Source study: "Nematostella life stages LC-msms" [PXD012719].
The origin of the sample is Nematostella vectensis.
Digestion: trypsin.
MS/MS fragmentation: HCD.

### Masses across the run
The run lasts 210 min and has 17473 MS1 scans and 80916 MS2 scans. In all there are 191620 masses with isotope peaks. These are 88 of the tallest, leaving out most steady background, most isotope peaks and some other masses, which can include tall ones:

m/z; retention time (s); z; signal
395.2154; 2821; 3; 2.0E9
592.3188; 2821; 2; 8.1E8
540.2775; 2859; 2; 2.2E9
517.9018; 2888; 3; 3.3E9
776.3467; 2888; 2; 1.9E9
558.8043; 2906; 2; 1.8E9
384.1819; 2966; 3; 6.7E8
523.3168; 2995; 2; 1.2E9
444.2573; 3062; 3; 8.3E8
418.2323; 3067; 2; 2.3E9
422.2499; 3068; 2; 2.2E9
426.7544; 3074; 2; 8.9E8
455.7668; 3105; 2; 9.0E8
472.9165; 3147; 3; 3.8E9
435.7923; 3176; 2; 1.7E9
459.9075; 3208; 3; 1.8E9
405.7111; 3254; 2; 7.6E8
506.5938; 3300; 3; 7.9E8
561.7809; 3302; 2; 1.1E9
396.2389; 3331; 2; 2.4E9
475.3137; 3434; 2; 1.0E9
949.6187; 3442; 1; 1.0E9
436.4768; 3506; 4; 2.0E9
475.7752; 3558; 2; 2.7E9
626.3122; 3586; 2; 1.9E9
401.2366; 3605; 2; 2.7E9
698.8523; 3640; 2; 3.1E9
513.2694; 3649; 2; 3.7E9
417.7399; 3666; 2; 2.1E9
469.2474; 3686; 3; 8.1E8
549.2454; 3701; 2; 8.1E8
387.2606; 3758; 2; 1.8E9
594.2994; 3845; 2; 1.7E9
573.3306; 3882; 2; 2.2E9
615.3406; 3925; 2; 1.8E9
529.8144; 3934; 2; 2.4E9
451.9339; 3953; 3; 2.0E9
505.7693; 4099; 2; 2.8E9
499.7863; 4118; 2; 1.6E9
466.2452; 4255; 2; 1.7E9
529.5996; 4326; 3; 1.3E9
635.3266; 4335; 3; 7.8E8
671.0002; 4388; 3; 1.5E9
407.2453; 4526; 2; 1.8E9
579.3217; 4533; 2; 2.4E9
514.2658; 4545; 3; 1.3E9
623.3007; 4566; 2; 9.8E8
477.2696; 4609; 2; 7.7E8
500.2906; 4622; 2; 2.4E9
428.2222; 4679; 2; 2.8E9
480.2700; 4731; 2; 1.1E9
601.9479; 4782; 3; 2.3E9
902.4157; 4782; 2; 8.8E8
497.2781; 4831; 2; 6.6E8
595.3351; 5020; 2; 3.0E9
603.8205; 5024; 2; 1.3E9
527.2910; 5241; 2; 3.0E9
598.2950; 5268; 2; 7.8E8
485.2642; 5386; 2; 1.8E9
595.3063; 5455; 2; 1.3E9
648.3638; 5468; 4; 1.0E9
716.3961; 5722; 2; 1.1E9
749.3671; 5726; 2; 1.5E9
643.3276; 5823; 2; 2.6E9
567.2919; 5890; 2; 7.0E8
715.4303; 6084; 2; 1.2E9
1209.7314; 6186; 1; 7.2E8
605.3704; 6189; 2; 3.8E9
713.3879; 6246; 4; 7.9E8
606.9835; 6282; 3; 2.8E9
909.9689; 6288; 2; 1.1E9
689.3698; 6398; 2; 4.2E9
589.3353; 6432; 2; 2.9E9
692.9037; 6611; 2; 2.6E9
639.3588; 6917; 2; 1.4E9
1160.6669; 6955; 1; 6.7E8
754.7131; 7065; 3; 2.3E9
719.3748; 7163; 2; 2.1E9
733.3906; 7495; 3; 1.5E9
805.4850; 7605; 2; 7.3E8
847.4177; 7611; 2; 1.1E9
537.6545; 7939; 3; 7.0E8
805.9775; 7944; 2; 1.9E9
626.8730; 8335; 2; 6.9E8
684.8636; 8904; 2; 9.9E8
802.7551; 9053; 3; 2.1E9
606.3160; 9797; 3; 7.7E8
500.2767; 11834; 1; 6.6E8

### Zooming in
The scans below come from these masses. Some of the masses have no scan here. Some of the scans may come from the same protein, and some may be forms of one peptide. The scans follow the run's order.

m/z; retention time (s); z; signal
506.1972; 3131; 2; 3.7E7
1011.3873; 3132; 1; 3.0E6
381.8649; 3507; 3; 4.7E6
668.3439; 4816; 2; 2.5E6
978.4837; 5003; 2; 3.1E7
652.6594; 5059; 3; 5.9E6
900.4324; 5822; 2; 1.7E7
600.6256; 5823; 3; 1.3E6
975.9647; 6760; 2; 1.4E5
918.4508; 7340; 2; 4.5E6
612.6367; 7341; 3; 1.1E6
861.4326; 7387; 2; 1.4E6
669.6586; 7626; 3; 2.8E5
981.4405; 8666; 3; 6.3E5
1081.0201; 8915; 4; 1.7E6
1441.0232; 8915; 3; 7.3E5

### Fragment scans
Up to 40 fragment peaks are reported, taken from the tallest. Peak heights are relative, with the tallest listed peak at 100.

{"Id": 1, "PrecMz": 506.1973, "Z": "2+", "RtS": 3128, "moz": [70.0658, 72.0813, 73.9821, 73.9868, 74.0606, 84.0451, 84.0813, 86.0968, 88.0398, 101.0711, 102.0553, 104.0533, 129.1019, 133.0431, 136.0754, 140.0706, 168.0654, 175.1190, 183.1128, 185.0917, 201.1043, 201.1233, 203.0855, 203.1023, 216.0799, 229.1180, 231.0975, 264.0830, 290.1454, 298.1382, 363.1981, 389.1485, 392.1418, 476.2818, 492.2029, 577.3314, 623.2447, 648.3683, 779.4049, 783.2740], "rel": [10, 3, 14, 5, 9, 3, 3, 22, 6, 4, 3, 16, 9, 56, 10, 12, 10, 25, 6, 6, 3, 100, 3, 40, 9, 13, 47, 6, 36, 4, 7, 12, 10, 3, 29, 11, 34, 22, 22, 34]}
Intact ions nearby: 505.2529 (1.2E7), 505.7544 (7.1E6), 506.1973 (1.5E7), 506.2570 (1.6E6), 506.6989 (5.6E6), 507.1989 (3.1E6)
Peptide call: DLC(cam)MSDDR
ID confidence: confident
Protein: Uncharacterized protein (NEMVEDRAFT_v1g208016, A7S7J3)
Peaks accounted for:
m/z 86.0968: immonium L/I
m/z 88.0398: a1
m/z 104.0533: immonium M
m/z 133.0431: immonium C(cam)
m/z 175.1190: y1
m/z 201.1233: a2
m/z 229.1180: b2
m/z 290.1454: y2
m/z 389.1485: b3
m/z 392.1418: y6++
m/z 492.2029: y4
m/z 623.2447: y5
m/z 783.2740: y6

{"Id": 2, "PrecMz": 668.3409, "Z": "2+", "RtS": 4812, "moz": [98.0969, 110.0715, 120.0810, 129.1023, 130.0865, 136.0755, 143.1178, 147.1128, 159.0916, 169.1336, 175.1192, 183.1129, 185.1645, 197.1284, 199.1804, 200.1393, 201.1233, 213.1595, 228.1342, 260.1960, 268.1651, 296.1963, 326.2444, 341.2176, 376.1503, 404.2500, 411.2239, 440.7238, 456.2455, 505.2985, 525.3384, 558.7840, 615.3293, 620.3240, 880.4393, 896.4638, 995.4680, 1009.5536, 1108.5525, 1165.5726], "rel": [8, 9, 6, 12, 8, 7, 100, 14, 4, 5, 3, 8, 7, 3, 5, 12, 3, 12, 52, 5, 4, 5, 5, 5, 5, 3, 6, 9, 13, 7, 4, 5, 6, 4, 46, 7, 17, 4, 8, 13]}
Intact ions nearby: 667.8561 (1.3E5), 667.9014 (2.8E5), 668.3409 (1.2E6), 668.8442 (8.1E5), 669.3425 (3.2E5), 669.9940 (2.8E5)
Peptide call: (cam)-LGLDPYDTTGVK
ID confidence: probable
Protein: Uncharacterized protein (NEMVEDRAFT_v1g208016, A7S7J3)
Peaks accounted for:
m/z 129.1023: y1-H2O
m/z 130.0865: y1-NH3
m/z 136.0755: immonium Y
m/z 143.1178: a1
m/z 147.1128: y1
m/z 200.1393: a2
m/z 228.1342: b2
m/z 341.2176: b3
m/z 376.1503: internal DPY
m/z 404.2500: y4
m/z 440.7238: y8++
m/z 456.2455: b4
m/z 505.2985: y5
m/z 620.3240: y6
m/z 880.4393: y8
m/z 995.4680: y9
m/z 1108.5525: y10
m/z 1165.5726: y11

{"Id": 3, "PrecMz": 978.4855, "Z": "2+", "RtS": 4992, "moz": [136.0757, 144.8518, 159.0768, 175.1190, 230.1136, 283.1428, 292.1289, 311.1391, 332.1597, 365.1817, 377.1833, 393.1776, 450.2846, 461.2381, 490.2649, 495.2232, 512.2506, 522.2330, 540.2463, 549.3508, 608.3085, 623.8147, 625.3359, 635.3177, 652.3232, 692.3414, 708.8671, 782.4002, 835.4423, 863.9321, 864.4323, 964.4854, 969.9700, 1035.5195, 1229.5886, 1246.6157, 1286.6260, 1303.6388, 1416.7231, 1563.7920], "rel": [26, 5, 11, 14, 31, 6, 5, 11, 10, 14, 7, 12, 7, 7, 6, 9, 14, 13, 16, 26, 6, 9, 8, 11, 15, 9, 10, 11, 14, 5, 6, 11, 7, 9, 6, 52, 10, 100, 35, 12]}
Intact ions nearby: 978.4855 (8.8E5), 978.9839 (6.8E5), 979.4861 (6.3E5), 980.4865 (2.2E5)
Peptide call: TGAYFLGPNAENGN(deam)VFKR
ID confidence: likely
Alternatives: TGAYFLGPNAEN(deam)GNVFKR - unlikely
The doubt is over which residue is modified.
Protein: Uncharacterized protein (NEMVEDRAFT_v1g208016, A7S7J3)
Peaks accounted for under the best match:
m/z 136.0757: immonium Y
m/z 159.0768: b2
m/z 175.1190: y1
m/z 230.1136: b3
m/z 283.1428: internal PNA
m/z 292.1289: internal GAY
m/z 311.1391: internal YF
m/z 365.1817: a4
m/z 393.1776: b4
m/z 450.2846: y3
m/z 490.2649: internal N(deam)VFK
m/z 512.2506: a5
m/z 522.2330: b5-H2O
m/z 540.2463: b5
m/z 549.3508: y4
m/z 623.8147: y11++
m/z 635.3177: b6-H2O
m/z 652.3232: y12++
m/z 692.3414: b7-H2O
m/z 708.8671: y13++
m/z 782.4002: y14++
m/z 835.4423: y7
m/z 863.9321: y15++
m/z 864.4323: y15++ M+1
m/z 964.4854: y8
m/z 969.9700: parent-NH3++
m/z 1035.5195: y9
m/z 1229.5886: y11-NH3
m/z 1246.6157: y11
m/z 1303.6388: y12
m/z 1416.7231: y13
m/z 1563.7920: y14

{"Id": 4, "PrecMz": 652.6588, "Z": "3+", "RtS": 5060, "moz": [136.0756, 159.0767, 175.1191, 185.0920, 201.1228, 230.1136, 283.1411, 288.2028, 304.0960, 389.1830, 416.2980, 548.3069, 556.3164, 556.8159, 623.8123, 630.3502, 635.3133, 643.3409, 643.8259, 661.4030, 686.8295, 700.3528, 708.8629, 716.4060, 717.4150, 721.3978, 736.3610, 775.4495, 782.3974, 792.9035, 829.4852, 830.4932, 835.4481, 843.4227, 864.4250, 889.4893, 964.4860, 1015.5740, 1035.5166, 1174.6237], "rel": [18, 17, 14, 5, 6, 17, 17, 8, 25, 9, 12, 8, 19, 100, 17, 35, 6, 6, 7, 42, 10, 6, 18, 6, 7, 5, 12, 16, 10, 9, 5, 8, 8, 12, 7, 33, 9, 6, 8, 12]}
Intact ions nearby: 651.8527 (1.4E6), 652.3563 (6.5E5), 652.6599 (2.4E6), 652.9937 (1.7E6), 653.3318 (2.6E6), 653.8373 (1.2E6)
Peptide call: TGAYFLGPNAENGN(deam)VFKR
ID confidence: likely
Alternatives: TGAYFLGPNAEN(deam)GNVFKR - unlikely
The doubt is over which residue is modified.
Protein: Uncharacterized protein (NEMVEDRAFT_v1g208016, A7S7J3)
Peaks accounted for under the best match:
m/z 136.0756: immonium Y
m/z 159.0767: b2
m/z 175.1191: y1
m/z 230.1136: b3
m/z 283.1411: internal PNA
m/z 623.8123: y11++
m/z 635.3133: b6-H2O
m/z 700.3528: y13-NH3++
m/z 708.8629: y13++
m/z 721.3978: y6
m/z 782.3974: y14++
m/z 835.4481: y7
m/z 964.4860: y8
m/z 1035.5166: y9

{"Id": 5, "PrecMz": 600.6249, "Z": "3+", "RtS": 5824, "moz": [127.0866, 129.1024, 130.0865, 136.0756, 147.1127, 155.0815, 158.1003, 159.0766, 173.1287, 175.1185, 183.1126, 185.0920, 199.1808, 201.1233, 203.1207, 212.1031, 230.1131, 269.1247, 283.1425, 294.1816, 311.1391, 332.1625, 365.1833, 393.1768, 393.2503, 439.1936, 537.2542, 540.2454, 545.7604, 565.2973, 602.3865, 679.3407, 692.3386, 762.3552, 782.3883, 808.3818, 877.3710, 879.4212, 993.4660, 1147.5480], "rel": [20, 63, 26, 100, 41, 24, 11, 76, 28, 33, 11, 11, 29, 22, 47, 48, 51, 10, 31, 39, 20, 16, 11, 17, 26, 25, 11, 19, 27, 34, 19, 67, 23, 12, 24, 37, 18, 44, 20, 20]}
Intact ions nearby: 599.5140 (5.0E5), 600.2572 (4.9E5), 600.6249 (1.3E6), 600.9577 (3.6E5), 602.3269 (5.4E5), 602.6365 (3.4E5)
Peptide call: TGAYFLGPNAENGN(deam)VFK
ID confidence: probable
Alternatives: TGAYFLGPNAEN(deam)GNVFK - unlikely
The doubt is over which residue is modified.
Protein: Uncharacterized protein (NEMVEDRAFT_v1g208016, A7S7J3)
Peaks accounted for under the best match:
m/z 127.0866: internal GP-CO
m/z 129.1024: y1-H2O
m/z 130.0865: y1-NH3
m/z 136.0756: immonium Y
m/z 147.1127: y1
m/z 155.0815: internal GP
m/z 159.0766: b2
m/z 212.1031: b3-H2O
m/z 230.1131: b3
m/z 269.1247: internal GPN
m/z 283.1425: internal PNA
m/z 294.1816: y2
m/z 311.1391: internal YF
m/z 365.1833: a4
m/z 393.1768: b4
m/z 393.2503: y3
m/z 537.2542: y10-NH3++
m/z 540.2454: b5
m/z 545.7604: y10++
m/z 565.2973: y5
m/z 679.3407: y6
m/z 692.3386: b7-H2O
m/z 808.3818: y7
m/z 879.4212: y8
m/z 993.4660: y9
m/z 1147.5480: y11

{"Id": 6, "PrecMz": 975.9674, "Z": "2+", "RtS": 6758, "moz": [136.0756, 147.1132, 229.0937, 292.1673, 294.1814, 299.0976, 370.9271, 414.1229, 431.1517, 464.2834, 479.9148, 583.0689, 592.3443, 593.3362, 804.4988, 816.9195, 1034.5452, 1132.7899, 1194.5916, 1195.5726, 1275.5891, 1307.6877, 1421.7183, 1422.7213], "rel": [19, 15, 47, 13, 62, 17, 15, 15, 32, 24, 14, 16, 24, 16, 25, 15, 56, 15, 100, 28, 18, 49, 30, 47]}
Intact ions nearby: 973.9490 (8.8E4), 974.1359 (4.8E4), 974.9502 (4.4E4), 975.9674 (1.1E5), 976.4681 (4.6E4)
Peptide call: NNSDVNLC(cam)N(deam)DLVQAVFK
ID confidence: probable
Protein: Uncharacterized protein (NEMVEDRAFT_v1g208016, A7S7J3)
Peaks accounted for:
m/z 147.1132: y1
m/z 229.0937: b2
m/z 294.1814: y2
m/z 299.0976: b3-NH3
m/z 414.1229: b4-NH3
m/z 431.1517: b4
m/z 464.2834: y4
m/z 592.3443: y5
m/z 804.4988: y7
m/z 1034.5452: y9
m/z 1194.5916: y10
m/z 1307.6877: y11
m/z 1421.7183: y12
m/z 1422.7213: y12 M+1

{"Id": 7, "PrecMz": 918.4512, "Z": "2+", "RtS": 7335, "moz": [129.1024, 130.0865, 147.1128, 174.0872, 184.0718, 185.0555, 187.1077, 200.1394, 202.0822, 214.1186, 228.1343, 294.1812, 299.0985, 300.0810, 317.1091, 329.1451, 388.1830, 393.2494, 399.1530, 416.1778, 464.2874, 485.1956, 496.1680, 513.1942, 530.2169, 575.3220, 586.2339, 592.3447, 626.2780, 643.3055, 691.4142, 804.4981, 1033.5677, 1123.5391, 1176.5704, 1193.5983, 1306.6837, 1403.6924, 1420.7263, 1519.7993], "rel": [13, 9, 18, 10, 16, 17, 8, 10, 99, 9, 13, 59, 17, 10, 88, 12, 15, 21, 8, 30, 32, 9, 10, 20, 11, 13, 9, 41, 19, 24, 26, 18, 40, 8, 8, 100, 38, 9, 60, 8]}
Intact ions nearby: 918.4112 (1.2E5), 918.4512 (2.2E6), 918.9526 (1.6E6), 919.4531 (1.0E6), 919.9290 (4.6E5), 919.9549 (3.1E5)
Compared with scan 6, this peptide measures about 115.03 Da lighter. Shared peaks include scan 6's y1, y2, y4, y5 and y7. Moved by the same mass: that scan's y12 to 1306.6837 (y11 here).
Peptide call: NSDVNLC(cam)NDLVQAVFK
ID confidence: confident
Protein: Uncharacterized protein (NEMVEDRAFT_v1g208016, A7S7J3)
Peaks accounted for:
m/z 129.1024: y1-H2O
m/z 130.0865: y1-NH3
m/z 147.1128: y1
m/z 174.0872: a2
m/z 184.0718: b2-H2O
m/z 185.0555: b2-NH3
m/z 200.1394: internal NL-CO
m/z 202.0822: b2
m/z 214.1186: internal VN
m/z 228.1343: internal NL
m/z 294.1812: y2
m/z 299.0985: b3-H2O
m/z 300.0810: b3-NH3
m/z 317.1091: b3
m/z 329.1451: internal DVN
m/z 388.1830: a4
m/z 393.2494: y3
m/z 399.1530: b4-NH3
m/z 416.1778: b4
m/z 464.2874: y4
m/z 513.1942: b5-NH3
m/z 530.2169: b5
m/z 575.3220: y5-NH3
m/z 592.3447: y5
m/z 626.2780: b6-NH3
m/z 643.3055: b6
m/z 691.4142: y6
m/z 804.4981: y7
m/z 1033.5677: y9
m/z 1176.5704: y10-NH3
m/z 1193.5983: y10
m/z 1306.6837: y11
m/z 1403.6924: y12-NH3
m/z 1420.7263: y12
m/z 1519.7993: y13

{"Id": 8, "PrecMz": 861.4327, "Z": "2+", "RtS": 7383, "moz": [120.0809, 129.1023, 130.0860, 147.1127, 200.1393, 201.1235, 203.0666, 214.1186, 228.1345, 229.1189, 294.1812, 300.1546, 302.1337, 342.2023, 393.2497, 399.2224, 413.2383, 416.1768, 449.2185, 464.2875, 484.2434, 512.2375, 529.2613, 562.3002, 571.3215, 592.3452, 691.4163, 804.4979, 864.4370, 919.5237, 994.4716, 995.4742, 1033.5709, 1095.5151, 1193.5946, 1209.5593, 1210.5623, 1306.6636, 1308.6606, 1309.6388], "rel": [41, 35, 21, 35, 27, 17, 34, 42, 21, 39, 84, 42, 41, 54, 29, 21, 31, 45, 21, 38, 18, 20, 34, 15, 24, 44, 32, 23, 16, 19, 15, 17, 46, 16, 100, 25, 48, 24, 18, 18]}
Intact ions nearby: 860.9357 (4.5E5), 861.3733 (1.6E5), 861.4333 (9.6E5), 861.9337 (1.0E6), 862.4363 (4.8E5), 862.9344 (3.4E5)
Relative to scan 7, the neutral mass is about 114.04 Da lighter. Recurring here: scan 7's y2, y3, y4, y5, y6, y7, y9 and y10. Moved by the same mass: that scan's b3 to 203.0666 (b2 here), b4 to 302.1337 (b3 here), b5 to 416.1768 (b4 here), b6 to 529.2613 (b5 here).
Peptide call: SDVNLC(cam)NDLVQAVFK
ID confidence: confident
Protein: Uncharacterized protein (NEMVEDRAFT_v1g208016, A7S7J3)
Peaks accounted for:
m/z 120.0809: immonium F
m/z 129.1023: y1-H2O
m/z 130.0860: y1-NH3
m/z 147.1127: y1
m/z 200.1393: internal NL-CO
m/z 201.1235: internal DL-CO
m/z 203.0666: b2
m/z 214.1186: internal VN
m/z 228.1345: internal NL
m/z 229.1189: internal DL
m/z 294.1812: y2
m/z 302.1337: b3
m/z 393.2497: y3
m/z 416.1768: b4
m/z 464.2875: y4
m/z 512.2375: b5-NH3
m/z 529.2613: b5
m/z 592.3452: y5
m/z 691.4163: y6
m/z 804.4979: y7
m/z 919.5237: y8
m/z 1033.5709: y9
m/z 1193.5946: y10

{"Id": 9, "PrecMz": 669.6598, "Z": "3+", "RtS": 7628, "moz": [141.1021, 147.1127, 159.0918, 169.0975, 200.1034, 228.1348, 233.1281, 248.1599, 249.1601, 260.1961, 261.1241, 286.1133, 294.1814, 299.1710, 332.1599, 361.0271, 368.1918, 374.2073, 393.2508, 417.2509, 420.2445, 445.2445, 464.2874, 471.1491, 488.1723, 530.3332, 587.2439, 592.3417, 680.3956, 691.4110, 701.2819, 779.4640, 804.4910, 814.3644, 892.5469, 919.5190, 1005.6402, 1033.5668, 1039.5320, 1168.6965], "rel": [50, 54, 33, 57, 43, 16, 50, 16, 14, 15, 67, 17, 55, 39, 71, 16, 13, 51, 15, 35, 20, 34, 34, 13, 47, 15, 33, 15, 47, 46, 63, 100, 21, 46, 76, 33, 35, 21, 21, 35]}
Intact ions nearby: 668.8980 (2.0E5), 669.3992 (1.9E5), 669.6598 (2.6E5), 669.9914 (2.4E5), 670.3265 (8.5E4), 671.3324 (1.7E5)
Against scan 6, the neutral mass is about 56.04 Da heavier. Shared peaks include scan 6's y1, y2, y4, y5 and y7.
Peptide call: (cam)-NNSDVNLC(cam)NDLVQAVFK
ID confidence: likely
Protein: Uncharacterized protein (NEMVEDRAFT_v1g208016, A7S7J3), if the peptide is right
Peaks accounted for:
m/z 147.1127: y1
m/z 286.1133: b2
m/z 294.1814: y2
m/z 299.1710: internal VQA
m/z 393.2508: y3
m/z 464.2874: y4
m/z 471.1491: b4-NH3
m/z 488.1723: b4
m/z 587.2439: b5
m/z 592.3417: y5
m/z 691.4110: y6
m/z 701.2819: b6
m/z 804.4910: y7
m/z 814.3644: b7
m/z 919.5190: y8
m/z 1033.5668: y9

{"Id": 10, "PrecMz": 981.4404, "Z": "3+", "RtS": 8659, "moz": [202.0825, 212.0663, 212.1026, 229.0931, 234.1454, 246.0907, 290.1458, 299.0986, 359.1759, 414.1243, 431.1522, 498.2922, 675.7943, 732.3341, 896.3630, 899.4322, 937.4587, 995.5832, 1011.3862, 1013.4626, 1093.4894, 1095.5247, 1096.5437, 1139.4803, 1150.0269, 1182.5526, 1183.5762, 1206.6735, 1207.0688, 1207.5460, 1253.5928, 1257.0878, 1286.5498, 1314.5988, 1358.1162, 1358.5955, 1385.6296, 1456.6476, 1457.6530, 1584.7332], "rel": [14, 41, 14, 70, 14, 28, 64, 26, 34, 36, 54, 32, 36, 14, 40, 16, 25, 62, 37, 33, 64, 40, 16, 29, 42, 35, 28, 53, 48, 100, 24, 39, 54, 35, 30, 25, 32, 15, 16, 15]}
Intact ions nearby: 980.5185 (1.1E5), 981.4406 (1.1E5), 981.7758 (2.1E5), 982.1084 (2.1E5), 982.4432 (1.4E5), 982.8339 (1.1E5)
Peptide call: NNSDVNLC(cam)NDLVQAVFKDLC(cam)MSDDR
ID confidence: confident
Protein: Uncharacterized protein (NEMVEDRAFT_v1g208016, A7S7J3)
Peaks accounted for:
m/z 202.0825: internal NS
m/z 212.0663: b2-NH3
m/z 229.0931: b2
m/z 290.1458: y2
m/z 299.0986: b3-NH3
m/z 414.1243: b4-NH3
m/z 431.1522: b4
m/z 896.3630: y7
m/z 1011.3862: y8
m/z 1013.4626: y17++
m/z 1093.4894: y18++
m/z 1139.4803: y9
m/z 1150.0269: y19++
m/z 1286.5498: y10
m/z 1358.5955: b12
m/z 1385.6296: y11
m/z 1456.6476: y12
m/z 1457.6530: y12 M+1
m/z 1584.7332: y13

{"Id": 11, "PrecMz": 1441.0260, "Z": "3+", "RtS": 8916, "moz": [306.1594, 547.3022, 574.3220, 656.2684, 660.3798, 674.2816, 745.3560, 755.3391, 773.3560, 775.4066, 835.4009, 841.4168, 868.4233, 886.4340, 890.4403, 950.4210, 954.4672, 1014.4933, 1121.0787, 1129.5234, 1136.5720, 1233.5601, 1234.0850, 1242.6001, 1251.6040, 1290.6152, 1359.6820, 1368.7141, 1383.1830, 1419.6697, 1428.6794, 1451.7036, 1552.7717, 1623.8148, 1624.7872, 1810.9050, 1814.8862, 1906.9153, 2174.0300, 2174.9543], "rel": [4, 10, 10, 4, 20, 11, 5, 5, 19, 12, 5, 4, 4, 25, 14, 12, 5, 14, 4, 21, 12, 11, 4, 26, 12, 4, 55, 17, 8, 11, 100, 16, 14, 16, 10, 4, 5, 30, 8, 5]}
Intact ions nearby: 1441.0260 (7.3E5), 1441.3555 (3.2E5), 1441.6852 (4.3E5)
Peptide call: RLGLDPYDTTGVKYIITTC(cam)MDPWATSIDFVDDLGAIMR isolated at M+1
ID confidence: probable
Protein: Uncharacterized protein (NEMVEDRAFT_v1g208016, A7S7J3)
Peaks accounted for:
m/z 306.1594: y2
m/z 547.3022: y5
m/z 660.3798: y6
m/z 775.4066: y7
m/z 890.4403: y8
m/z 1014.4933: b9-NH3
m/z 1136.5720: y10
m/z 1251.6040: y11
m/z 1451.7036: y13
m/z 1552.7717: y14
m/z 1623.8148: y15
m/z 1906.9153: y17

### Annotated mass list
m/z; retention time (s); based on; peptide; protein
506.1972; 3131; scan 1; DLC(cam)MSDDR; Uncharacterized protein (A7S7J3)
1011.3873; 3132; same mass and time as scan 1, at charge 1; DLC(cam)MSDDR; Uncharacterized protein (A7S7J3)
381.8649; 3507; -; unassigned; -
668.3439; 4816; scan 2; (cam)-LGLDPYDTTGVK; Uncharacterized protein (A7S7J3)
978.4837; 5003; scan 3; TGAYFLGPNAENGN(deam)VFKR (site uncertain); Uncharacterized protein (A7S7J3)
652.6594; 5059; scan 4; TGAYFLGPNAENGN(deam)VFKR (site uncertain); Uncharacterized protein (A7S7J3)
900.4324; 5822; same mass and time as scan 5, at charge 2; TGAYFLGPNAENGN(deam)VFK (site uncertain); Uncharacterized protein (A7S7J3)
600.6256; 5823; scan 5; TGAYFLGPNAENGN(deam)VFK (site uncertain); Uncharacterized protein (A7S7J3)
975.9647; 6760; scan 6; NNSDVNLC(cam)N(deam)DLVQAVFK; Uncharacterized protein (A7S7J3)
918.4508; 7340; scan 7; NSDVNLC(cam)NDLVQAVFK; Uncharacterized protein (A7S7J3)
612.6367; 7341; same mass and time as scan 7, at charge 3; NSDVNLC(cam)NDLVQAVFK; Uncharacterized protein (A7S7J3)
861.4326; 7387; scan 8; SDVNLC(cam)NDLVQAVFK; Uncharacterized protein (A7S7J3)
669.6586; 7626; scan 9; (cam)-NNSDVNLC(cam)NDLVQAVFK (uncertain); Uncharacterized protein (A7S7J3), if the peptide is right
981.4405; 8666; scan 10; NNSDVNLC(cam)NDLVQAVFKDLC(cam)MSDDR; Uncharacterized protein (A7S7J3)
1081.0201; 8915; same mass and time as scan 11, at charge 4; RLGLDPYDTTGVKYIITTC(cam)MDPWATSIDFVDDLGAIMR isolated at M+1; Uncharacterized protein (A7S7J3)
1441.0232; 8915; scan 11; RLGLDPYDTTGVKYIITTC(cam)MDPWATSIDFVDDLGAIMR isolated at M+1; Uncharacterized protein (A7S7J3)

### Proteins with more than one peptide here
- Scans 1, 2, 3, 4, 5, 6, 7, 8, 10 and 11: 9 peptides of Uncharacterized protein (NEMVEDRAFT_v1g208016, A7S7J3). These scans cover residues 24-41, 590-614 and 644-681 of its 696 residues. Scan 9 may belong here too.